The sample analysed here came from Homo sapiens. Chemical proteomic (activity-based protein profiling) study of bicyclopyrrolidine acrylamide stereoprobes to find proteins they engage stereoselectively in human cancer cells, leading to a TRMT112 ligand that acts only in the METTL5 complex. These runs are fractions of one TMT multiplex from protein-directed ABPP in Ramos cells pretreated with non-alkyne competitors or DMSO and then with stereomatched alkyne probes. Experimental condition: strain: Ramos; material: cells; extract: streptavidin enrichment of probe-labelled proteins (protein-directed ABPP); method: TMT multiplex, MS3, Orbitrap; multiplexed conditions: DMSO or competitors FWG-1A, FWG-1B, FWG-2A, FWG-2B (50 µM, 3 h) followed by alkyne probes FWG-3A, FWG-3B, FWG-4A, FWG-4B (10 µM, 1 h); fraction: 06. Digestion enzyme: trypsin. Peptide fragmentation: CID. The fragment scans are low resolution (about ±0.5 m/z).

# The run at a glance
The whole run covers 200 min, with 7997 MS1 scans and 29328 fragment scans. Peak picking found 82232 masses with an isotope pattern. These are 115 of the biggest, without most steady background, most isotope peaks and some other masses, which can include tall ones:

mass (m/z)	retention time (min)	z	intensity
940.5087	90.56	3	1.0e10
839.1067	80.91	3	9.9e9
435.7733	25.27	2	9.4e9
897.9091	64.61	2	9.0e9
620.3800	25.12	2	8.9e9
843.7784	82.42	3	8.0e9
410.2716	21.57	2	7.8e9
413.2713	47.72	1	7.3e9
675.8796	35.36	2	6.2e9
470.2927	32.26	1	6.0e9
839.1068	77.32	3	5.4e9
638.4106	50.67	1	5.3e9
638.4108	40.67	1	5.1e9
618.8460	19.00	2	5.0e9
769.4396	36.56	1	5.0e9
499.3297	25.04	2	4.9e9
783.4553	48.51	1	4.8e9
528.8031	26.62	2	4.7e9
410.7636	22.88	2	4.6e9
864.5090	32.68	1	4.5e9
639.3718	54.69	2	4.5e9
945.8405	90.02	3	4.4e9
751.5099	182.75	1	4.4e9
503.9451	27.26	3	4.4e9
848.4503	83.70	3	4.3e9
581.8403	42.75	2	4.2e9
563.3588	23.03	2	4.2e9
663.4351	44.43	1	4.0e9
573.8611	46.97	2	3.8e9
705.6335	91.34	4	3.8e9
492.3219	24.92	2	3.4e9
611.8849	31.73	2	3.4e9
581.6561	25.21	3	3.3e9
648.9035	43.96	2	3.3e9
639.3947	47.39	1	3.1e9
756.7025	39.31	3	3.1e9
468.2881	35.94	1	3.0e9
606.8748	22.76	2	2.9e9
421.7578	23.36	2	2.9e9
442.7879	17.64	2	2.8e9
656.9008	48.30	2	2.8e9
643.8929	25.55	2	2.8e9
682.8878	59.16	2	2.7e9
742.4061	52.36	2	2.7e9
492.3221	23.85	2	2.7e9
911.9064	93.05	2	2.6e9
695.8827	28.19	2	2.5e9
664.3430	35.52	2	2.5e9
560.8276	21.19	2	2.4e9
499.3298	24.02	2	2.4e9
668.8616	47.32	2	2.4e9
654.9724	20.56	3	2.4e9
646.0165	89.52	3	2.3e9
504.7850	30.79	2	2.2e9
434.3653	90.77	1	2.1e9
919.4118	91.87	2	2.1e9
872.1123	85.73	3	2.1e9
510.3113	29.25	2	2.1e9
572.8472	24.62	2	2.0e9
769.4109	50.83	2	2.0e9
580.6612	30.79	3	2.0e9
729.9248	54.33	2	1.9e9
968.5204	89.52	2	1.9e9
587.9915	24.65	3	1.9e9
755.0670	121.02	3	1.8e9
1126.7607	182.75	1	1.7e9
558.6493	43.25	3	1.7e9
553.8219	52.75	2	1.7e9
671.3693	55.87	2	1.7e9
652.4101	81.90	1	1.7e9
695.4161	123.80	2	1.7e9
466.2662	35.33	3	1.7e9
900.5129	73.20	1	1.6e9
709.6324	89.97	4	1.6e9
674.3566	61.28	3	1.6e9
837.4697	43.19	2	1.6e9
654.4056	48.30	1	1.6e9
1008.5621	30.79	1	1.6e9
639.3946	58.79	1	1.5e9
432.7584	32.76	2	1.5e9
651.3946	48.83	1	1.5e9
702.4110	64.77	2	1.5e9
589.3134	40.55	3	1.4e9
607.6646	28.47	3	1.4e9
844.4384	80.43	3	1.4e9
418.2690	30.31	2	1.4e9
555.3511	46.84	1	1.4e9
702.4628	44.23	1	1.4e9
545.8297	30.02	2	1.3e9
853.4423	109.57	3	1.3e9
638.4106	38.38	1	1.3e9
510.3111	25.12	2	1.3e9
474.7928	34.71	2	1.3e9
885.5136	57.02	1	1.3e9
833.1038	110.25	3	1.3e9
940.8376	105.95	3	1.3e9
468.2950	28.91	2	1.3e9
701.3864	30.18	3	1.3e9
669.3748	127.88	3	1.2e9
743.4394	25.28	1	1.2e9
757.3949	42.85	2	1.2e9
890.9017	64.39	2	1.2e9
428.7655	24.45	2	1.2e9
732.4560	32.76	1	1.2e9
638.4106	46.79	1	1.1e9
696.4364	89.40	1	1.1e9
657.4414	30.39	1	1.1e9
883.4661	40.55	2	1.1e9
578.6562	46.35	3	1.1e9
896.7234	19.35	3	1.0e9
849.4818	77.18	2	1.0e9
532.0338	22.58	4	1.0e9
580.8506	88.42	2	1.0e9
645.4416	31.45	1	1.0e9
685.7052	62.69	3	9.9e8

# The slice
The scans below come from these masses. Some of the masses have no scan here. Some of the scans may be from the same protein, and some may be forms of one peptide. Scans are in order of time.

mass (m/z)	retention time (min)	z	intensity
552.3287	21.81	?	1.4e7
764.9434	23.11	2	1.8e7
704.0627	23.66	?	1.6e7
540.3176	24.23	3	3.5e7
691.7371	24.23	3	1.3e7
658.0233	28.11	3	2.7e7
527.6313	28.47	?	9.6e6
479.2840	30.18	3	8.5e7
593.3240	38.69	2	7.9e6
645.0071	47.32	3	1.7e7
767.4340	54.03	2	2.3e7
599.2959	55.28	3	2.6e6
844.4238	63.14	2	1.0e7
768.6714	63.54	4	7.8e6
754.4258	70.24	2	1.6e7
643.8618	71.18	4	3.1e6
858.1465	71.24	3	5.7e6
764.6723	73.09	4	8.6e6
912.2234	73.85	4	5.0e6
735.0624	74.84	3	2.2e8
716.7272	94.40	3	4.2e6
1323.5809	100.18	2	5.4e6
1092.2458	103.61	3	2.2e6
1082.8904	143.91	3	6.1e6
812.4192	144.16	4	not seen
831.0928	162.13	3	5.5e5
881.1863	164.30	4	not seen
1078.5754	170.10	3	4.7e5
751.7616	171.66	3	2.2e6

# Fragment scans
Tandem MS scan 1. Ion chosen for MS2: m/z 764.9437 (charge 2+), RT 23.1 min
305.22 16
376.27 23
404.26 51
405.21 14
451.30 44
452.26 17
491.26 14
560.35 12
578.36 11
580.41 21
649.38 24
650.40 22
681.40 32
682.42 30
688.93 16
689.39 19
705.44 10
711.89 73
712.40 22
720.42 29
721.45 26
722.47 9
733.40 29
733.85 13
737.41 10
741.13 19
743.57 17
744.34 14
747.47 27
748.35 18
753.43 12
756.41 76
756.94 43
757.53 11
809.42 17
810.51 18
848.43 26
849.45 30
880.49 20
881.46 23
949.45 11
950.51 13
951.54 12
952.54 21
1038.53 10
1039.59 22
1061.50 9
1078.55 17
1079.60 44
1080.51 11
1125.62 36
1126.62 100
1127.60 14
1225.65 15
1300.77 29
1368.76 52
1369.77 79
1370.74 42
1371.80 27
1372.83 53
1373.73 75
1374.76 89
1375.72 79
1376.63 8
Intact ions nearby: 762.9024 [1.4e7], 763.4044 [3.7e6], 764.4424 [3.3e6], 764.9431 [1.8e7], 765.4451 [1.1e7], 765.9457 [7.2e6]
Annotated peaks: y1 +K[+304.2071] = 451.30 | y2 +E = 580.41 | y3 +T = 681.40 | y4 +Q = 809.42 | y5 +A = 880.49 | y6 +A = 951.54 | y7 +S = 1038.53 | y8 +S = 1125.62 | b1 +[+304.2071]-V = 404.26 | b2 +S = 491.26 | b3 +S = 578.36 | b4 +A = 649.38 | b5 +A = 720.42 | b6 +Q = 848.43 | b7 +T = 949.45 | b8 +E = 1078.55 | b3-18 = 560.35 | b8-17 = 1061.50 | a1 = 376.27 | precursor-18^2 = 756.41 | b1 iso1 = 405.21 | y1 iso1 = 452.26
Candidate peptides:
  [+304.2071]-VSSAAQTEK[+304.2071] - 0.99

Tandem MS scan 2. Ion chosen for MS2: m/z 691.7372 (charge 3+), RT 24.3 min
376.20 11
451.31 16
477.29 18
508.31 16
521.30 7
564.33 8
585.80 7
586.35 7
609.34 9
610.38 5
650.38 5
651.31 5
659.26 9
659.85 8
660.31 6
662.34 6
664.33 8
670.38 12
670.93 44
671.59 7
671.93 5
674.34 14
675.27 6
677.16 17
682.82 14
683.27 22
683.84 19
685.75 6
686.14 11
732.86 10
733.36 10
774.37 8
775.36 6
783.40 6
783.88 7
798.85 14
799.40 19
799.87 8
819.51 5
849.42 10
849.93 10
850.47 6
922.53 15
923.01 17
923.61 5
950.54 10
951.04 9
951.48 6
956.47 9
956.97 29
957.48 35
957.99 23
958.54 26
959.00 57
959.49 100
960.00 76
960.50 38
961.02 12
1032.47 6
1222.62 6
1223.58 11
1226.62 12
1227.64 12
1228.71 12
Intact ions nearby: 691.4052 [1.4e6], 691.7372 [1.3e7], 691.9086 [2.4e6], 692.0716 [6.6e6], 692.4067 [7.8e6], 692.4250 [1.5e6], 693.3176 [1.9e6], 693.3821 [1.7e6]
Annotated peaks: y1 +K[+304.2071] = 451.31 | y2 +G = 508.31 | y3 +T = 609.34 | y4^2 +K[+304.2071] = 521.30 | y5^2 +E = 585.80 | y6^2 +E = 650.38 | y9^2 +PAE = 799.40 | y10^2 +T = 849.42 | b1 +[+304.2071]-A = 376.20 | b2 +T = 477.29 | b5 +PAE = 774.37 | b7 +EE = 1032.47 | b8^2 +K[+304.2071] = 732.86 | b9^2 +T = 783.40
Candidate peptides:
  [+304.2071]-ATPAEEEK[+304.2071]TGK[+304.2071] - 0.90

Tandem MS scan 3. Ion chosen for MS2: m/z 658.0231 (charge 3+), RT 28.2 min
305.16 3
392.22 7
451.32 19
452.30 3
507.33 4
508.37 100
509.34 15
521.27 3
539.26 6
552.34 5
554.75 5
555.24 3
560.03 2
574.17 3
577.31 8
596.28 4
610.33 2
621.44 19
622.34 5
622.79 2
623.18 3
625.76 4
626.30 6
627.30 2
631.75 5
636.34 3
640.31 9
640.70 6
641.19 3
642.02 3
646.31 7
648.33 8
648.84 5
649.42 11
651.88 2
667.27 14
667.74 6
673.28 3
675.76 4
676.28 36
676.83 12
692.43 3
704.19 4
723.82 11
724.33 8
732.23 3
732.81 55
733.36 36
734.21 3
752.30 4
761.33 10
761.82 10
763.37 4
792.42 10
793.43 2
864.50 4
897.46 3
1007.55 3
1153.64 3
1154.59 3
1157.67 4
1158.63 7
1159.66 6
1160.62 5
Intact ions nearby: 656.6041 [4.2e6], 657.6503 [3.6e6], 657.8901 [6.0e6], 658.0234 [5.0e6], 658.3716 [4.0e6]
Annotated peaks: y1 +K[+304.2071] = 451.32 | y2 +G = 508.37 | y3 +L = 621.44 | y4 +A = 692.43 | y6 +GD = 864.50 | b4 = 577.31 | b5 +A = 648.33 | b7 +GS = 792.42 | b9 +SQ = 1007.55 | b10^2 +T = 554.75 | b13^2 +GDA = 676.28 | b14^2 +L = 732.81 | b15^2 +G = 761.82 | b13-18^2 = 667.27 | b14-18^2 = 723.82 | y1 iso1 = 452.30 | y2 iso1 = 509.34 | y3 iso1 = 622.34 | b7 iso1 = 793.43
Candidate peptides:
  [+304.2071]-GSGAAGSSQTGDALGK[+304.2071] - 0.99

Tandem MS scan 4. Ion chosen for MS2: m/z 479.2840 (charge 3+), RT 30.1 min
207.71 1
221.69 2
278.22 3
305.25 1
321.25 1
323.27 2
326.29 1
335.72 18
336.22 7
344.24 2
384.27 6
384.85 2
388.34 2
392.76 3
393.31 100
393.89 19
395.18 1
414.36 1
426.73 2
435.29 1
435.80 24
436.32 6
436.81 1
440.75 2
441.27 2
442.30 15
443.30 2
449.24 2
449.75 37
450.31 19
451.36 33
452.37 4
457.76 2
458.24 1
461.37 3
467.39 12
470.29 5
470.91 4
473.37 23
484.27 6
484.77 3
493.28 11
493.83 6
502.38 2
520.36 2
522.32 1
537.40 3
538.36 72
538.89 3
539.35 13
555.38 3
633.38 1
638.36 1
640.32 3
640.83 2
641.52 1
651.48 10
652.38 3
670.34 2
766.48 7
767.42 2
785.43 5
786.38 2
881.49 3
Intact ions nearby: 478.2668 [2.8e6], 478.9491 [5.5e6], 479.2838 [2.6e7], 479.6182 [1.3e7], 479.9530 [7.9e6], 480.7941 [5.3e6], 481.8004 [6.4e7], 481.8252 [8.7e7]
Annotated peaks: y1 +K[+304.2071] = 451.36 | y2 +S = 538.36 | y3 +L = 651.48 | y4 +D = 766.48 | y5 +D = 881.49 | b1 +[+304.2071]-H = 442.30 | b2 +L = 555.38 | b2^2 = 278.22 | b3 +D = 670.34 | b3^2 = 335.72 | b4 +D = 785.43 | b4^2 = 393.31 | b5^2 +L = 449.75 | b6^2 +S = 493.28 | b2-18 = 537.40 | b6-18^2 = 484.27 | precursor-18^3 = 473.37 | b1 iso1 = 443.30 | y1 iso1 = 452.37 | b4 iso1 = 786.38
Candidate peptides:
  [+304.2071]-HLDDLSK[+304.2071] - 0.99

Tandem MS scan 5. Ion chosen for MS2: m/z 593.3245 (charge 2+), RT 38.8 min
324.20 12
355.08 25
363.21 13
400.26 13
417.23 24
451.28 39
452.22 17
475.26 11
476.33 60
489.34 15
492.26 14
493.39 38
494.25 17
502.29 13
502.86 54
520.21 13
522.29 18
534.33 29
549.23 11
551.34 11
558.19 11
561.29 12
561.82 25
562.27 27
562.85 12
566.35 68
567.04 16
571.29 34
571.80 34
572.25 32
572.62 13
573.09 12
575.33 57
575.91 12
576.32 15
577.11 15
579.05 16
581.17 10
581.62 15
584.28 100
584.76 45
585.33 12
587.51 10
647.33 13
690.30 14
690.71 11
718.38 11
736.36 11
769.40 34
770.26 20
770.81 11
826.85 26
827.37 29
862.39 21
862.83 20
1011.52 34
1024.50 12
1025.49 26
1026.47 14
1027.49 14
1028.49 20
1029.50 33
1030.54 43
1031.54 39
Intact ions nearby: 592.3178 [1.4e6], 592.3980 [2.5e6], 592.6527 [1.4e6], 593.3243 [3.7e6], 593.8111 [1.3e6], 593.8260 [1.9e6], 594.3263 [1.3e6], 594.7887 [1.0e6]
Annotated peaks: no ion series assigned
Candidate peptides: unknown

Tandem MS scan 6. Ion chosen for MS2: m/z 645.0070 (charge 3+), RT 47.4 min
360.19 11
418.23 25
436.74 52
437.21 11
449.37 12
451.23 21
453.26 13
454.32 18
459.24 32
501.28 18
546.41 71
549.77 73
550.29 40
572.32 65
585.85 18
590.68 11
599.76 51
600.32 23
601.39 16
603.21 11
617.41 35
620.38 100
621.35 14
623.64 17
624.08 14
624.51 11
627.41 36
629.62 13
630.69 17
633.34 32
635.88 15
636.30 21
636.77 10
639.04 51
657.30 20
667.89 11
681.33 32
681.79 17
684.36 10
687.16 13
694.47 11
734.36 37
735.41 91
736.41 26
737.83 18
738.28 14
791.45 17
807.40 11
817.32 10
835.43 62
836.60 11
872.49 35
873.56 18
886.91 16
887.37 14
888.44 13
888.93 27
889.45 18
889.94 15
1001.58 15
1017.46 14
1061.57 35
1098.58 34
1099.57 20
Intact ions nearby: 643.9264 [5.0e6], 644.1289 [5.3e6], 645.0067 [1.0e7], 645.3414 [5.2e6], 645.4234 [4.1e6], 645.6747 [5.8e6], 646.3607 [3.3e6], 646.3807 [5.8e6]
Annotated peaks: y3 +QGR = 360.19 | y4 +V = 459.24 | y5 +L = 572.32 | y6 +Y = 735.41 | y7 +H = 872.49 | y7^2 = 436.74 | y8 +E = 1001.58 | y8^2 = 501.28 | y9 +P = 1098.58 | y9^2 = 549.77 | y11^2 +NT = 657.30 | b3 +[+304.2071]-LSD = 620.38 | b4 +N = 734.36 | b5 +T = 835.43 | b7 +PE = 1061.57 | b8^2 +H = 599.76 | b9^2 +Y = 681.33 | b10^2 +L = 737.83 | a5 = 807.40 | b1 or b5^2 = 418.23 | precursor-18^3 = 639.04 | b3 iso1 = 621.35 | y6 iso1 = 736.41 | b5 iso1 = 836.60 | y7 iso1 = 873.56 | y9 iso1 = 1099.57
Candidate peptides:
  [+304.2071]-LSDNTPEHYLVQGR - 0.99

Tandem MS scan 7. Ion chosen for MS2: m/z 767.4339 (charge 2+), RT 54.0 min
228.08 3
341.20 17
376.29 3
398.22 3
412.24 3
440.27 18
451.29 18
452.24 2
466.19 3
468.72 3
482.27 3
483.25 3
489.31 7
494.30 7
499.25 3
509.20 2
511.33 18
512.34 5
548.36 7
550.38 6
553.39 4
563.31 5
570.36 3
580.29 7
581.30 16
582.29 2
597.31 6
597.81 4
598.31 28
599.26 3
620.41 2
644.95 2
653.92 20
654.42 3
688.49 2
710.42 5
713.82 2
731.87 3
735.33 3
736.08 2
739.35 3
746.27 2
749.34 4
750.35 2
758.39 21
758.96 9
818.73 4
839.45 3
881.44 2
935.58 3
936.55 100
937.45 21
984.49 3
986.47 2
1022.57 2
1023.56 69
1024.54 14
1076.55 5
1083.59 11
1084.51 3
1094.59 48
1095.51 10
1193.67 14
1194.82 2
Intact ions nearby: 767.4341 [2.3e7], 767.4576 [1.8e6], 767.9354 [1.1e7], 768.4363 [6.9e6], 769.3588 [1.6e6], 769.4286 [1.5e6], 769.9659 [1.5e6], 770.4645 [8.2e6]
Annotated peaks: y1 +K[+304.2071] = 451.29 | y2 +V = 550.38 | y3 +C[+57.0215] = 710.42 | y4 +E = 839.45 | y5 +P = 936.55 | y5^2 = 468.72 | y6 +S = 1023.56 | y7 +A = 1094.59 | y8 +V = 1193.67 | y8^2 = 597.31 | y9^2 +L = 653.92 | b2 +NI = 228.08 | b3 +L = 341.20 | b4 +V = 440.27 | b5 +A = 511.33 | b6 +S = 598.31 | b9 +PEC[+57.0215] = 984.49 | b10 +V = 1083.59 | y7-18 = 1076.55 | b5-17 = 494.30 | b6-18 = 580.29 | b6-17 = 581.30 | a4 = 412.24 | a6 = 570.36 | precursor-18^2 = 758.39 | y1 iso1 = 452.24 | b6-17 iso1 = 582.29 | b6 iso1 = 599.26 | y5 iso1 = 937.45 | y6 iso1 = 1024.54 | b10 iso1 = 1084.51 | y7 iso1 = 1095.51 | y8 iso1 = 1194.82
Candidate peptides:
  NILVASPEC[+57.0215]VK[+304.2071] - 0.99

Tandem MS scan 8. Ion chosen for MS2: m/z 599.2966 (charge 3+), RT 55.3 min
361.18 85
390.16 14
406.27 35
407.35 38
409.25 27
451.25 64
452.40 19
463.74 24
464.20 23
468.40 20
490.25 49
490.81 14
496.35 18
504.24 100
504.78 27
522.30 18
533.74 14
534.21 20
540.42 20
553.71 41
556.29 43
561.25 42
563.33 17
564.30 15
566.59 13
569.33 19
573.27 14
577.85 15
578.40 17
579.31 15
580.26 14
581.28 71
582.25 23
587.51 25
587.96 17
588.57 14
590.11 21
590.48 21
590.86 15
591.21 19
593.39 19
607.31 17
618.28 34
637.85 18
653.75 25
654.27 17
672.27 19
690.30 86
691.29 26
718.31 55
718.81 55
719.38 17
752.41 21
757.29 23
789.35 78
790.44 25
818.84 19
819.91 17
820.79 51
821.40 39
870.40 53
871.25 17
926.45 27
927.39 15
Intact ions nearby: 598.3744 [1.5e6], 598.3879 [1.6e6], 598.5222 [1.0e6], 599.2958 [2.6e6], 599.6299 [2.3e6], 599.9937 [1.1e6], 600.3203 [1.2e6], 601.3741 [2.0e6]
Annotated peaks: y2 +WR = 361.18 | y3 +E = 490.25 | y4 +A = 561.25 | y5 +E = 690.30 | y6 +V = 789.35 | y7 +H = 926.45 | y7^2 = 463.74 | b3 +[+304.2071]-YEC[+57.0215] = 757.29 | b4 +L = 870.40 | b5^2 +H = 504.24 | b6^2 +V = 553.71 | b7^2 +E = 618.28 | b8^2 +A = 653.75 | b9^2 +E = 718.81 | a2 = 569.33 | y5 iso1 = 691.29 | y6 iso1 = 790.44 | b4 iso1 = 871.25 | y7 iso1 = 927.39
Candidate peptides:
  [+304.2071]-YEC[+57.0215]LHVEAEWR - 0.99

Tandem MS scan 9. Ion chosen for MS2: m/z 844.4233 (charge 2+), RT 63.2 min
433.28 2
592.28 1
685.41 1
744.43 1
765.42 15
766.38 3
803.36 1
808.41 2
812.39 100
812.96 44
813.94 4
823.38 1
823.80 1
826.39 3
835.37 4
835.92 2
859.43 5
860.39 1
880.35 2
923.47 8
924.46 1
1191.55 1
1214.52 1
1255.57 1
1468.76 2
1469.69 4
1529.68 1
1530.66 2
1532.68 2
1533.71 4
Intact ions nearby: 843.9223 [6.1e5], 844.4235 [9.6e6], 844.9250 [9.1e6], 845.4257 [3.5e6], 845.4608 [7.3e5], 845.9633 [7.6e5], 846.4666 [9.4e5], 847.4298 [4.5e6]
Annotated peaks: y5 = 765.42 | y6 +D = 880.35 | b1 +[+304.2071]-Q = 433.28 | b4 +M[+15.9949]VE = 808.41 | b5 +D = 923.47 | b7 +YQ = 1214.52 | precursor-18^2 = 835.37 | y5 iso1 = 766.38 | b5 iso1 = 924.46
Candidate peptides:
  [+304.2071]-QM[+15.9949]VEDYQWLR - 0.90

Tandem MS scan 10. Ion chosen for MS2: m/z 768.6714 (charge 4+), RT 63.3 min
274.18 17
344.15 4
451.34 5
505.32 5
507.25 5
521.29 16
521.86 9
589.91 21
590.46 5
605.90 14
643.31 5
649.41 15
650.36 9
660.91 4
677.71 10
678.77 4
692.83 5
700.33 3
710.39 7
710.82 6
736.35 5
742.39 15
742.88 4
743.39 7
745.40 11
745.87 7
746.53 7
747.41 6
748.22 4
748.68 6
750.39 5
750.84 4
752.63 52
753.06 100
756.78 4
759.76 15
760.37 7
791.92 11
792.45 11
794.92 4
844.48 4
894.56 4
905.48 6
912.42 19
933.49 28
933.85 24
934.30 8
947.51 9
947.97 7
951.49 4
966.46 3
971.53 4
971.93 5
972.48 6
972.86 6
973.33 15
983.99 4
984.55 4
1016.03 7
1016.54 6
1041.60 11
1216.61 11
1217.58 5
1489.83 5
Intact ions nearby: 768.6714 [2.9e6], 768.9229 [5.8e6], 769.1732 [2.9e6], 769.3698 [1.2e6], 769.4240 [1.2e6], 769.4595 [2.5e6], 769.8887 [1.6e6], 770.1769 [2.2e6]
Annotated peaks: y2 +VR = 274.18 | y7^2 = 589.91 | y10 +PVD = 1489.83 | y10^2 = 745.40 | y11^2 +V = 794.92 | y12^2 +V = 844.48 | y15^2 +PM[+15.9949]V = 1016.03 | y15^3 = 677.71 | b6 = 912.42 | b7 +E = 1041.60 | b7^2 = 521.29 | b9^2 +PM[+15.9949] = 643.31 | b10^2 +V = 692.83 | b11^2 +V = 742.39 | b12^2 +V = 791.92 | b15^2 +PVD = 947.51 | b20^3 = 933.85
Candidate peptides:
  [+304.2071]-RPEGPAEPM[+15.9949]VVVPVDVEK[+304.2071]EDVR - 0.90

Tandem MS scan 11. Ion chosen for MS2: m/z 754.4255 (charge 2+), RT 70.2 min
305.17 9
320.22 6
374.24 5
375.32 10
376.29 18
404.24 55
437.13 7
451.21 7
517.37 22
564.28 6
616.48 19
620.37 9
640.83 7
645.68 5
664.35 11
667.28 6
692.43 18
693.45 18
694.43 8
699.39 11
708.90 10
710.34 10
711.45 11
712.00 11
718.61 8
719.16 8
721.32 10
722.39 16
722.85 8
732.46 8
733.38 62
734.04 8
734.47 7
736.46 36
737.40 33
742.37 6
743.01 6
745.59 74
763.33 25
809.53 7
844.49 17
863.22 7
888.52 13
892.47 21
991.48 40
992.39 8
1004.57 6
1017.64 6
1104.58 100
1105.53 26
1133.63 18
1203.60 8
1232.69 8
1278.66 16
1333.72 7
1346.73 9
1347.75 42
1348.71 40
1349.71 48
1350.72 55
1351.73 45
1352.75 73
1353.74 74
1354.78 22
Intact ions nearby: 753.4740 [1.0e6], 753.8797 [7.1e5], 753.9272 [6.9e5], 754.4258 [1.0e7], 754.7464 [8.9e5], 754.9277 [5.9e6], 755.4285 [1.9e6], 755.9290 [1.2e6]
Annotated peaks: y3 +VTR = 375.32 | y5 +C[+57.0215]E = 664.35 | y6 +V = 763.33 | y7 +E = 892.47 | y8 +V = 991.48 | y9 +I = 1104.58 | b1 +[+304.2071]-V = 404.24 | b2 +I = 517.37 | b3 +V = 616.48 | b5 +EV = 844.49 | b6 +C[+57.0215] = 1004.57 | b7 +E = 1133.63 | b8 +V = 1232.69 | b9 +T = 1333.72 | a1 = 376.29 | precursor-18^2 = 745.59 | y8 iso1 = 992.39 | y9 iso1 = 1105.53
Candidate peptides:
  [+304.2071]-VIVEVC[+57.0215]EVTR - 0.99

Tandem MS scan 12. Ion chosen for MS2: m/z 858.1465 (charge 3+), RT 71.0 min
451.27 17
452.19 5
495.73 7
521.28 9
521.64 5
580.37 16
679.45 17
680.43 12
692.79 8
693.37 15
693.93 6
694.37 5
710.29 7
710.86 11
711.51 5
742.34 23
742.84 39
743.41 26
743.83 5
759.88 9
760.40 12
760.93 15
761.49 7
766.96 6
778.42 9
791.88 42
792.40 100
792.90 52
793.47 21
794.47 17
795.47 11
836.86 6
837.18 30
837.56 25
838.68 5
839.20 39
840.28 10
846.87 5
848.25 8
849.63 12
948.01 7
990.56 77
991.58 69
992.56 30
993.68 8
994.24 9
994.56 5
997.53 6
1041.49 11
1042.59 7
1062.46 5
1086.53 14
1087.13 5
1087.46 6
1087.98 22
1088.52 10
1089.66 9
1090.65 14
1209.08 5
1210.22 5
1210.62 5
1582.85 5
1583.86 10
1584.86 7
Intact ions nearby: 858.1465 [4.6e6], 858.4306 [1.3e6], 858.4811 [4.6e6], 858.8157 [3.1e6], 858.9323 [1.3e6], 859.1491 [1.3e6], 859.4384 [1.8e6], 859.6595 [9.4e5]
Compared with scan 10, the neutral mass is about 499.24 Da lighter. The peaks in common include scan 10's b7, b7^2, b10^2, b11^2 and b12^2. Shifted by that mass, divided by the ion's charge: that scan's y10 to 990.56 (y6 here), y10^2 to 495.73 (y6^2 here).
Annotated peaks: y1 +K[+304.2071] = 451.27 | y2 +E = 580.37 | y3 +V = 679.45 | y4 +D = 794.47 | y6 +PV = 990.56 | y6^2 = 495.73 | y7 +V = 1089.66 | b7 = 1041.49 | b7^2 = 521.28 | b10^2 +PM[+15.9949]V = 692.79 | b11^2 +V = 742.84 | b12 +V = 1582.85 | b12^2 = 792.40 | b16^2 = 997.53 | y1 iso1 = 452.19 | y4 iso1 = 795.47 | b7 iso1 = 1042.59
Candidate peptides:
  [+304.2071]-RPEGPAEPM[+15.9949]VVVPVDVEK[+304.2071] - 0.99

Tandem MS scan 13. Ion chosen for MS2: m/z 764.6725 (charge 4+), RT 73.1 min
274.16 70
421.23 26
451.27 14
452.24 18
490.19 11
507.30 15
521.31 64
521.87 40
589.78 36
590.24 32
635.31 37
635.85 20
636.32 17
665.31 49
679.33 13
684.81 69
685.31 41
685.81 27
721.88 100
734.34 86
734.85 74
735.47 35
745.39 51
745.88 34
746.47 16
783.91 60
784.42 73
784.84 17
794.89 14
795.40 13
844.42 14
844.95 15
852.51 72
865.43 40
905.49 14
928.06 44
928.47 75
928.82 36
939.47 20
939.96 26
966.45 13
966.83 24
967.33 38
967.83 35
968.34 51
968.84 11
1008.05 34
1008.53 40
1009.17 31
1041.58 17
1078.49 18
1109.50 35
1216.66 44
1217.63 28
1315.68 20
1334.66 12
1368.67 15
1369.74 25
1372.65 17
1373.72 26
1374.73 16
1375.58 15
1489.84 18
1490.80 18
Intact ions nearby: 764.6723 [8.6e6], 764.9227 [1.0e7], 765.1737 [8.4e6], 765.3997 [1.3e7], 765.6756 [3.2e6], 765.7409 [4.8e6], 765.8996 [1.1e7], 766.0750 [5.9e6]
Relative to scan 10, this peptide measures about 16.00 Da lighter. Recurring here: that scan's b7, b7^2, y2, y10, y10^2, y11^2 and y12^2. Shifted by that mass, divided by the ion's charge: scan 10's b9^2 to 635.31, b10^2 to 684.81, b11^2 to 734.34, b12^2 to 784.42, b15^2 to 939.96.
Annotated peaks: y2 +VR = 274.16 | y10 = 1489.84 | y10^2 = 745.39 | y11^2 +V = 794.89 | y12^2 +V = 844.95 | y15^2 +PMV = 1008.53 | b5^2 = 421.23 | b7 +AE = 1041.58 | b7^2 = 521.31 | b9^2 +PM = 635.31 | b10 +V = 1368.67 | b10^2 = 684.81 | b11^2 +V = 734.34 | b12^2 +V = 784.42 | b15^2 +PVD = 939.96 | b19^2 = 1334.66 | b20^3 +D = 928.47 | y10 iso1 = 1490.80
Candidate peptides:
  [+304.2071]-RPEGPAEPMVVVPVDVEK[+304.2071]EDVR - 0.90

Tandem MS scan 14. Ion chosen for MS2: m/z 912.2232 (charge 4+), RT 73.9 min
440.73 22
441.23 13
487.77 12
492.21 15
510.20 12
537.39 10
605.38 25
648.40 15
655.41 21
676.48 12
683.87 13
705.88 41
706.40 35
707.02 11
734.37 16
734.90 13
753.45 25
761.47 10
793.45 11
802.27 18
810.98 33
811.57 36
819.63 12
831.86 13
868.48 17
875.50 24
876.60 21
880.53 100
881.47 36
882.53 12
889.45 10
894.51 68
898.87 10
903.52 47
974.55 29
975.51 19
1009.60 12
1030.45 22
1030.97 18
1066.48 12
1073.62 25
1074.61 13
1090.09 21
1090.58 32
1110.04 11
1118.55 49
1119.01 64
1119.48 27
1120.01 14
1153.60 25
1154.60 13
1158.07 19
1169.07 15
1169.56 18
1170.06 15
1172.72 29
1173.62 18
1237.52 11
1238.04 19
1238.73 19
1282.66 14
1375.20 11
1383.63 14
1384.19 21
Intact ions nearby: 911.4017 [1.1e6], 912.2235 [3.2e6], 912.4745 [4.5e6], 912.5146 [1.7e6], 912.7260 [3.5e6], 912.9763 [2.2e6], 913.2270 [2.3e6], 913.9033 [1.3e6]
Annotated peaks: y8 = 880.53 | y8^2 = 440.73 | y9 +E = 1009.60 | y11 +GS = 1153.60 | y12 +E = 1282.66 | y14^2 +GQ = 734.37 | y23^2 = 1169.07 | y24^2 +H = 1237.52 | b3 +[+304.2071]-TEI = 648.40 | b4 +I = 761.47 | b6 +GG = 875.50 | b7 +V = 974.55 | b8 +V = 1073.62 | b9 +V = 1172.72 | b10^2 +H = 655.41 | b13^2 +TPI = 810.98 | b19^2 = 1090.58 | b25^2 = 1384.19 | b11^2 or y13^2 = 705.88 | y22^2 or b20^2 = 1118.55 | y8 iso1 = 881.47 | b8 iso1 = 1074.61 | y11 iso1 = 1154.60 | b9 iso1 = 1173.62
Candidate peptides:
  [+304.2071]-TEIIGGVVVHTPISQNGGDGQEGSEPGSHTILR - 0.99

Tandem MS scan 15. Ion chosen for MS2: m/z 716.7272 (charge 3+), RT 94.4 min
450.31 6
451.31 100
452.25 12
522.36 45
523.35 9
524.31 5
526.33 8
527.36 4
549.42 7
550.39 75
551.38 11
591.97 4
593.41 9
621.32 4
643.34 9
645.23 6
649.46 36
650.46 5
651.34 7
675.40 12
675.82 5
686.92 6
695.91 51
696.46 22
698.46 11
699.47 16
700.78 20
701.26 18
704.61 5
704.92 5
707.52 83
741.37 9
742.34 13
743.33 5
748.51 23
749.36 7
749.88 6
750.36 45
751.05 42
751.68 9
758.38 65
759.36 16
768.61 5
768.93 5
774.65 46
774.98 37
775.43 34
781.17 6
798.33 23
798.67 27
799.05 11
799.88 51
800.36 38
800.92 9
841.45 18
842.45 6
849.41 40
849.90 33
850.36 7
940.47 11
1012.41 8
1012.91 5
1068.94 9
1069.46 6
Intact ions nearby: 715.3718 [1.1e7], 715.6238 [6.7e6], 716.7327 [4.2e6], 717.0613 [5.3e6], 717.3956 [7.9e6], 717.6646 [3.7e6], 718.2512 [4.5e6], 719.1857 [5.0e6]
Annotated peaks: y1 +K[+304.2071] = 451.31 | y2 +V = 550.39 | y3 +V = 649.46 | y4 +V = 748.51 | y10^2 = 695.91 | b5 = 645.23 | b6 +L = 758.38 | b11^2 = 651.34 | b12^2 +V = 700.78 | b13^2 +V = 750.36 | b14^2 +V = 799.88 | b15^2 +V = 849.41 | y10-18^2 = 686.92 | b13-18^2 or b6-17 = 741.37 | y1 iso1 = 452.25 | y2 iso1 = 551.38 | y3 iso1 = 650.46 | y4 iso1 = 749.36 | b6 iso1 = 759.36
Candidate peptides:
  NELC[+57.0215]QLPPEGYVVVVK[+304.2071] - 0.90

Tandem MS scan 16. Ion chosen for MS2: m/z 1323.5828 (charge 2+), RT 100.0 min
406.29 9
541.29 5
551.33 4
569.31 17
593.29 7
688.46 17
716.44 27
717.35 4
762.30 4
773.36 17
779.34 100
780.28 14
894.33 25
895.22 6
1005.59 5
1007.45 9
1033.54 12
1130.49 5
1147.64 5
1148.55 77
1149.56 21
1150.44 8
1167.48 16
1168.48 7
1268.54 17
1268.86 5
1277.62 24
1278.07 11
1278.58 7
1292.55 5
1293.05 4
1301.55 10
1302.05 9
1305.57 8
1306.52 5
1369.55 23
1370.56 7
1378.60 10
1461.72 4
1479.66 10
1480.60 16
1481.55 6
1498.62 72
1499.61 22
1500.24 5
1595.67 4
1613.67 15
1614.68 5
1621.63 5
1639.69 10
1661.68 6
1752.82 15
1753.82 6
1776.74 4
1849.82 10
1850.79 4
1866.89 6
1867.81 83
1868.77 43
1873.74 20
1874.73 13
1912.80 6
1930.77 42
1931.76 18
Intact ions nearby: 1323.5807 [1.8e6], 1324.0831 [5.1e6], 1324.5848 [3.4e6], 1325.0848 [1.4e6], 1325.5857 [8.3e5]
Annotated peaks: y5 = 593.29 | y6 +W = 779.34 | y7 +D = 894.33 | y8 +I = 1007.45 | y9 +C[+57.0215] = 1167.48 | y10 +T = 1268.54 | y11 +T = 1369.55 | y12 +E = 1498.62 | y13 +D = 1613.67 | y14 +Y = 1776.74 | y15 +P = 1873.74 | y16 +G = 1930.77 | b1 +[+304.2071]-T = 406.29 | b2 +Y = 569.31 | b3 +F = 716.44 | b4 +G = 773.36 | b6 +PY = 1033.54 | b7 +D = 1148.55 | b8 +E = 1277.62 | b9 +T = 1378.60 | b10 +T = 1479.66 | b11 +C[+57.0215] = 1639.69 | b12 +I = 1752.82 | b13 +D = 1867.81 | y6-17 = 762.30 | y12-18 = 1480.60 | y13-18 = 1595.67 | y16-18 = 1912.80 | b2-18 = 551.33 | b7-18 = 1130.49 | b10-18 = 1461.72 | b11-18 = 1621.63 | b13-18 = 1849.82 | a2 = 541.29 | a3 = 688.46 | a6 = 1005.59 | b3 iso1 = 717.35 | y6 iso1 = 780.28 | y7 iso1 = 895.22 | b7 iso1 = 1149.56 | y9 iso1 = 1168.48 | y11 iso1 = 1370.56 | y12 iso1 = 1499.61 | y13 iso1 = 1614.68 | b12 iso1 = 1753.82 | b13-18 iso1 = 1850.79 | b13 iso1 = 1868.77 | y15 iso1 = 1874.73 | y16 iso1 = 1931.76
Candidate peptides:
  [+304.2071]-TYFGPYDETTC[+57.0215]IDWTDDSR - 0.99

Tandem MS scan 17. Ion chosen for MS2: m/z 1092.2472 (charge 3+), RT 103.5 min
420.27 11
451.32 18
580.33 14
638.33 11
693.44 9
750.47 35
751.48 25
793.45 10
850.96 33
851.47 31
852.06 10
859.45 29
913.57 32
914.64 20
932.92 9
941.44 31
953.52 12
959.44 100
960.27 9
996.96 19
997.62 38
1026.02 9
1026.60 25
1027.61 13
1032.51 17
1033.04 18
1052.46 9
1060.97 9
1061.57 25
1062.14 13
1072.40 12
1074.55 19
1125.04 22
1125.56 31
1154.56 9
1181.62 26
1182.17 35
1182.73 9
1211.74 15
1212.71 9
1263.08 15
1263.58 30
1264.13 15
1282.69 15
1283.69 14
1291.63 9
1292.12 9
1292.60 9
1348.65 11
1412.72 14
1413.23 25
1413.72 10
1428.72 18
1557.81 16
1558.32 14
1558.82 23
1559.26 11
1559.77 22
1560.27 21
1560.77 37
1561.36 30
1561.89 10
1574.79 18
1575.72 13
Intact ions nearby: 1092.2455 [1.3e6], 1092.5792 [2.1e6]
Annotated peaks: y1 +K[+304.2071] = 451.32 | y2 +E = 580.33 | y3 +L = 693.44 | y4 +G = 750.47 | y5 +Y = 913.57 | y6 +L = 1026.60 | y7 +Q = 1154.56 | y8 +G = 1211.74 | y9 +A = 1282.69 | y11 +YE = 1574.79 | y19^2 = 1428.72 | b1 +[+304.2071]-D = 420.27 | b5 = 953.52 | b8^2 +TVK[+304.2071] = 793.45 | b9^2 +D = 850.96 | b10^2 +Y = 932.92 | b11^2 +E = 996.96 | b12^2 +A = 1032.51 | b13^2 +G = 1060.97 | b14^2 +Q = 1125.56 | b15^2 +L = 1181.62 | b16^2 +Y = 1263.58 | b17^2 +G = 1291.63 | b18^2 +L = 1348.65 | b19^2 +E = 1412.72 | y11-17 or a8 = 1557.81 | y5 iso1 = 914.64 | y6 iso1 = 1027.61 | y8 iso1 = 1212.71 | y9 iso1 = 1283.69 | y11 iso1 = 1575.72
Candidate peptides:
  [+304.2071]-DFQEETVK[+304.2071]DYEAGQLYGLEK[+304.2071] - 0.99

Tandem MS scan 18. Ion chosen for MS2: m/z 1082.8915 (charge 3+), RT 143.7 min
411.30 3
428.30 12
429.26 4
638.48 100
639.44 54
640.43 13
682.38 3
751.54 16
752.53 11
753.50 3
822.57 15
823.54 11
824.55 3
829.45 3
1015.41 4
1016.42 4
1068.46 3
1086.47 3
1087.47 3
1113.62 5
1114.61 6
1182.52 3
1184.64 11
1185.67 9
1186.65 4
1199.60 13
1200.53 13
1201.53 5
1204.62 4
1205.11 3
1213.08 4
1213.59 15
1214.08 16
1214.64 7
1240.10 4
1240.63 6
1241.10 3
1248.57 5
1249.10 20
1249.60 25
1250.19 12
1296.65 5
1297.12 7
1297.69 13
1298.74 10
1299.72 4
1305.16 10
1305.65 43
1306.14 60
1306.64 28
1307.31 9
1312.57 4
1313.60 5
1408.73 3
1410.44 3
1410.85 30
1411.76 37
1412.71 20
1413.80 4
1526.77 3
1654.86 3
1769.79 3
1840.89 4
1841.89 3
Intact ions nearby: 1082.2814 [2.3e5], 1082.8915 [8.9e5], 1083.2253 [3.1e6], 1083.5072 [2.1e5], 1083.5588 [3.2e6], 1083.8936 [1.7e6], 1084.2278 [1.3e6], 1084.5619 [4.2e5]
Annotated peaks: y4 = 428.30 | y6 +PL = 638.48 | y7 +I = 751.54 | y8 +A = 822.57 | b3 +[+304.2071]-M[+15.9949]TE = 682.38 | b4 +F = 829.45 | b7 +GNL = 1113.62 | b8 +A = 1184.64 | b9 +L = 1297.69 | b10 +I = 1410.85 | b20^2 = 1213.08 | b21^2 +A = 1248.57 | b22^2 +I = 1305.16 | b24^2 +PL = 1410.44 | y4-17 = 411.30 | b17-18^2 = 1068.46 | y4 iso1 = 429.26 | y6 iso1 = 639.44 | b8 iso1 = 1185.67 | b9 iso1 = 1298.74
Candidate peptides:
  [+304.2071]-M[+15.9949]TEFGNLALIDQDAGQEDGVAIPLPGVR - 0.90

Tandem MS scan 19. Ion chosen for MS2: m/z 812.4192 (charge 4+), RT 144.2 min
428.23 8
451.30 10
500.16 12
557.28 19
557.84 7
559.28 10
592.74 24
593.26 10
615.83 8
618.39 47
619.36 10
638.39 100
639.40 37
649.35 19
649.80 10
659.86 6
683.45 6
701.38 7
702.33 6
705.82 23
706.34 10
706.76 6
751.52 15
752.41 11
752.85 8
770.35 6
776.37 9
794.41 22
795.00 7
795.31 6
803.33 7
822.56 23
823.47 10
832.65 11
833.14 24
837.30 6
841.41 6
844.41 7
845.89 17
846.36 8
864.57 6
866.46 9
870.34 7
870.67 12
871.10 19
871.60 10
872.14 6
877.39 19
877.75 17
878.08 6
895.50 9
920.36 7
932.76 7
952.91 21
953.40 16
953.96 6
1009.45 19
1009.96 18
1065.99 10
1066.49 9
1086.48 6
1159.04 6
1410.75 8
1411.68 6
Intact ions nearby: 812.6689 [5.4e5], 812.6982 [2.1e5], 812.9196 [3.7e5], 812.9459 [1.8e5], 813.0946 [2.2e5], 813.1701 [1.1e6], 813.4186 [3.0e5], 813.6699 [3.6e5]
Same neutral mass as scan 18, in a different charge state and at about the same time. Recurring here: that scan's b10, y4, y6, y7 and y8.
Annotated peaks: y4 = 428.23 | y6 +PL = 638.39 | y7 +I = 751.52 | y8 +A = 822.56 | b10 = 1410.75 | y6 iso1 = 639.40 | y8 iso1 = 823.47 | b10 iso1 = 1411.68
Candidate peptides:
  [+304.2071]-M[+15.9949]TEFGNLALIDQDAGQEDGVAIPLPGVR - 0.60

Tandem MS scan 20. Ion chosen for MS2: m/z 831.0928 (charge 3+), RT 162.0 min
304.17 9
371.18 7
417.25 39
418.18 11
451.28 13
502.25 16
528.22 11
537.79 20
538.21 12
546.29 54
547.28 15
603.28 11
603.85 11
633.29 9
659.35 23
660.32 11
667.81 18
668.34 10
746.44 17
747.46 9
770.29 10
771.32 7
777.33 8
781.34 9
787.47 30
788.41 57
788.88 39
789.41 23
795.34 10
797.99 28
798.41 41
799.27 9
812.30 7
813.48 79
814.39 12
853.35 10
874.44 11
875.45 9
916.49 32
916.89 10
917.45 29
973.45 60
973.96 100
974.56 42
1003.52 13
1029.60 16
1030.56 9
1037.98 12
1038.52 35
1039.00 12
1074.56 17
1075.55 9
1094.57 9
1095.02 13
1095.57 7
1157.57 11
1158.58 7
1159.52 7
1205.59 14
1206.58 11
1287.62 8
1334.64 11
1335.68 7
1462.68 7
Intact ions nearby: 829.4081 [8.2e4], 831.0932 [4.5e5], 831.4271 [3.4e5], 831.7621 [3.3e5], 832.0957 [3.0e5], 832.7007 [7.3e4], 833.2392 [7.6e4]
Annotated peaks: y2 +ER = 304.17 | y3 +L = 417.25 | y4 +E = 546.29 | y5 +L = 659.35 | y6 +Q = 787.47 | y7 +E = 916.49 | y8 +L = 1029.60 | y9 +Q = 1157.57 | b3 +[+304.2071]-EQA = 633.29 | b4 +L = 746.44 | b5 +Q = 874.44 | b6 +E = 1003.52 | b7 +A = 1074.56 | b8 +M = 1205.59 | b9 +E = 1334.64 | b9^2 = 667.81 | b10 +Q = 1462.68 | b11^2 +L = 788.41 | b12^2 +E = 853.35 | b13^2 +Q = 916.89 | b14^2 +L = 973.96 | b15^2 +E = 1037.98 | b16^2 +L = 1095.02 | y4-18 = 528.22 | y3 iso1 = 418.18 | y4 iso1 = 547.28 | y5 iso1 = 660.32 | b4 iso1 = 747.46 | y8 iso1 = 1030.56 | b7 iso1 = 1075.55 | y9 iso1 = 1158.58 | b8 iso1 = 1206.58 | b9 iso1 = 1335.68
Candidate peptides:
  [+304.2071]-EQALQEAMEQLEQLELER - 0.99

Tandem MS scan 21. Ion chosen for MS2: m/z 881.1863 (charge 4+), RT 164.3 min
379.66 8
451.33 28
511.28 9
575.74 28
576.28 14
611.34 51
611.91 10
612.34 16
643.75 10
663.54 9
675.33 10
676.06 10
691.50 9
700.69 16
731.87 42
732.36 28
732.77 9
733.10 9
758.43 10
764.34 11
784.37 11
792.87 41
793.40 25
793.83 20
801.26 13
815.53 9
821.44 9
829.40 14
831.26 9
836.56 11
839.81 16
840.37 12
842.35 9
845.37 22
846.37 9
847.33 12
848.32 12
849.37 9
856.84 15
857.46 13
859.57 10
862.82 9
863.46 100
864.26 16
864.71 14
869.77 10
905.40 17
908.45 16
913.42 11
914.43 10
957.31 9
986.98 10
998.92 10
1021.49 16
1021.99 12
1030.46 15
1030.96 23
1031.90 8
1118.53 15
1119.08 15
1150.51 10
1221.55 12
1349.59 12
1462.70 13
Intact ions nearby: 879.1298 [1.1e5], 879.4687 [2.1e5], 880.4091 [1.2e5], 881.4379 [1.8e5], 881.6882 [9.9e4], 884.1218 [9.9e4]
Annotated peaks: y1 +K[+304.2071] = 451.33 | y2 +C[+57.0215] = 611.34 | y3 +M[+15.9949] = 758.43 | y3^2 = 379.66 | y4 +A = 829.40 | y10^2 = 764.34 | y11^2 +G = 792.87 | y12^2 +Q = 856.84 | y13^2 +L = 913.42 | y14^2 +F = 986.98 | y15^2 +S = 1030.96 | b5 = 908.45 | b6 +L = 1021.49 | b7 +E = 1150.51 | b8 +A = 1221.55 | b9 +Q = 1349.59 | b10 +I = 1462.70 | b10^2 = 731.87 | b13^2 +SFL = 905.40 | b17^2 = 1118.53
Candidate peptides:
  [+304.2071]-ESEEELEAQISFLQGQLNDLDAM[+15.9949]C[+57.0215]K[+304.2071] - 0.99

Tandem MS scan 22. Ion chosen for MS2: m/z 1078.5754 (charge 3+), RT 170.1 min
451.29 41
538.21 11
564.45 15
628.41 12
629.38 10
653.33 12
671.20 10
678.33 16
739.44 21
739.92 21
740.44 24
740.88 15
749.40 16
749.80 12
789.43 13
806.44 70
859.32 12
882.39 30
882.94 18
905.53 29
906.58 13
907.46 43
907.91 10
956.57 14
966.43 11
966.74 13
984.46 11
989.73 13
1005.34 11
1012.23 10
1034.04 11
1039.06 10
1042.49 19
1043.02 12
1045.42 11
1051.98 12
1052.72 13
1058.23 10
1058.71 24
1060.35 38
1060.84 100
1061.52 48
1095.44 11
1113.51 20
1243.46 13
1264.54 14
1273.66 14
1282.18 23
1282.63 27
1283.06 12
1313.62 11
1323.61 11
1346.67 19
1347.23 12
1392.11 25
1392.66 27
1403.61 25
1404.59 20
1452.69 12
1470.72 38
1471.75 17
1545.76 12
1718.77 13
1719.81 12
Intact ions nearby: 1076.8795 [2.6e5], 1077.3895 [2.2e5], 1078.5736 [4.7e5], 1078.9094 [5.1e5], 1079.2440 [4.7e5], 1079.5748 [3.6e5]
Annotated peaks: y1 +K[+304.2071] = 451.29 | y2 +L = 564.45 | y3 +N = 678.33 | y4 +A = 749.40 | y5 +G = 806.44 | y6 +V = 905.53 | y14^2 = 882.39 | y17^2 +PLF = 1060.84 | y21^2 = 1282.63 | y22^2 +E = 1346.67 | b6 = 671.20 | b9 +PSE = 984.46 | b10 +E = 1113.51 | b12 +PL = 1323.61 | b13 +F = 1470.72 | b26^2 = 1392.66 | y5-17 = 789.43 | b6-18 = 653.33 | b9-18 = 966.43 | b10-18 = 1095.44 | b13-18 = 1452.69 | y6 iso1 = 906.58 | b13 iso1 = 1471.75
Candidate peptides:
  LDVTIEPSEEPLFPADELYGIVGANLK[+304.2071] - 0.99

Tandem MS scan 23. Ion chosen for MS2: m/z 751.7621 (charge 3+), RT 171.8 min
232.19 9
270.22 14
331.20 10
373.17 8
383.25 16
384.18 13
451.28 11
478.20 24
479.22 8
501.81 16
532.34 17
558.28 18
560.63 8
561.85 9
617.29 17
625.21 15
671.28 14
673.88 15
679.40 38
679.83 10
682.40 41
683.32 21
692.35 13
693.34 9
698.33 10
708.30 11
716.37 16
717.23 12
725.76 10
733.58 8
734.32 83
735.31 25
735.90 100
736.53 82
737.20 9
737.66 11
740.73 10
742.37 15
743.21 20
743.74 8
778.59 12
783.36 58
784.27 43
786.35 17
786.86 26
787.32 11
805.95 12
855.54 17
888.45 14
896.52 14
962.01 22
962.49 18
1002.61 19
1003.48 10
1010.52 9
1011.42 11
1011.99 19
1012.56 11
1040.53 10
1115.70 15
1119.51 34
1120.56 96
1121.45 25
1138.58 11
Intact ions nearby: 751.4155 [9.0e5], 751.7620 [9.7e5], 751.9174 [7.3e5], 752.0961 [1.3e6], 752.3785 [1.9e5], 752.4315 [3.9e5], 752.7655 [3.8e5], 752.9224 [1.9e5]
Annotated peaks: y2 +GR = 232.19 | y3 +V = 331.20 | y4 +M[+15.9949] = 478.20 | y5 +F = 625.21 | y6 +G = 682.40 | y7 +T = 783.36 | y8 +I = 896.52 | y9 +N = 1010.52 | y10 +Q = 1138.58 | b2 +[+304.2071]-NI = 532.34 | b4 +PL = 742.37 | b5 +L = 855.54 | b6 +F = 1002.61 | b7 +L = 1115.70 | b9^2 +QN = 679.40 | b10^2 +I = 735.90 | b13^2 +TGF = 888.45 | b14^2 +M[+15.9949] = 962.01 | b16^2 +VG = 1040.53 | y10-18^2 = 560.63 | b12-18^2 = 805.95 | y4 iso1 = 479.22 | y6 iso1 = 683.32 | b6 iso1 = 1003.48
Candidate peptides:
  [+304.2071]-NIPLLFLQNITGFM[+15.9949]VGR - 0.99

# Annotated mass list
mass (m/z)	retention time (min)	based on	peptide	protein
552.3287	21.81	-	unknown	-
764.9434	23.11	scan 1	[+304.2071]-VSSAAQTEK[+304.2071]	GCDH
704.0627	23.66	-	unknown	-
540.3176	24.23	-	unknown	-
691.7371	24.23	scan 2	[+304.2071]-ATPAEEEK[+304.2071]TGK[+304.2071]	PWP2
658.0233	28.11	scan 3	[+304.2071]-GSGAAGSSQTGDALGK[+304.2071]	TCF4
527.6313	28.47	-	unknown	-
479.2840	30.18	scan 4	[+304.2071]-HLDDLSK[+304.2071]	PWP2
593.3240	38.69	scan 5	unknown	-
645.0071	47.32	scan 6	[+304.2071]-LSDNTPEHYLVQGR	PALD1
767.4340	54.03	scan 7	NILVASPEC[+57.0215]VK[+304.2071]	PTK2B
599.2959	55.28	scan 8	[+304.2071]-YEC[+57.0215]LHVEAEWR	PTK2B
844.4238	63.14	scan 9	[+304.2071]-QM[+15.9949]VEDYQWLR	PTK2B
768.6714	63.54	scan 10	[+304.2071]-RPEGPAEPM[+15.9949]VVVPVDVEK[+304.2071]EDVR	PTK2B
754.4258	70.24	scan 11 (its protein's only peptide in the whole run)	[+304.2071]-VIVEVC[+57.0215]EVTR	TXNIP (rests on one peptide)
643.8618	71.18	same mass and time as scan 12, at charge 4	[+304.2071]-RPEGPAEPM[+15.9949]VVVPVDVEK[+304.2071]	PTK2B
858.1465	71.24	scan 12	[+304.2071]-RPEGPAEPM[+15.9949]VVVPVDVEK[+304.2071]	PTK2B
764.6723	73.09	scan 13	[+304.2071]-RPEGPAEPMVVVPVDVEK[+304.2071]EDVR	PTK2B
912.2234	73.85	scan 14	[+304.2071]-TEIIGGVVVHTPISQNGGDGQEGSEPGSHTILR	PLEKHA2
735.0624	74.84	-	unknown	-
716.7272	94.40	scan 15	NELC[+57.0215]QLPPEGYVVVVK[+304.2071]	PTK2B
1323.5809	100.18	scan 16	[+304.2071]-TYFGPYDETTC[+57.0215]IDWTDDSR	PWP2
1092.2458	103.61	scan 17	[+304.2071]-DFQEETVK[+304.2071]DYEAGQLYGLEK[+304.2071]	LARP1
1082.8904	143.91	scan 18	[+304.2071]-M[+15.9949]TEFGNLALIDQDAGQEDGVAIPLPGVR	PWP2
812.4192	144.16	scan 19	[+304.2071]-M[+15.9949]TEFGNLALIDQDAGQEDGVAIPLPGVR (uncertain)	PWP2, if the peptide is right
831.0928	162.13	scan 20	[+304.2071]-EQALQEAMEQLEQLELER	SWAP70
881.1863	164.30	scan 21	[+304.2071]-ESEEELEAQISFLQGQLNDLDAM[+15.9949]C[+57.0215]K[+304.2071]	TBC1D5
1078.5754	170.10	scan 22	LDVTIEPSEEPLFPADELYGIVGANLK[+304.2071]	MCCC2
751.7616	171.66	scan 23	[+304.2071]-NIPLLFLQNITGFM[+15.9949]VGR	MCCC2

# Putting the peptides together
- Scans 2, 4, 16 and 18: 4 peptides of Periodic tryptophan protein 2 homolog (PWP2, Q15269). These scans cover residues 139-157, 261-271, 663-690 and 855-861 of its 919 residues. Scan 19 may belong here too.
- Scans 7, 8, 9, 10, 12, 13 and 15: 6 peptides of Protein-tyrosine kinase 2-beta (PTK2B, Q14289). These scans cover residues 18-39, 118-128, 554-564, 814-823 and 896-911 of its 1009 residues.
- Scans 22 and 23: 2 peptides of Methylcrotonoyl-CoA carboxylase beta chain, mitochondrial (MCCC2, Q9HCC0). These scans cover residues 300-326 and 395-411 of its 563 residues.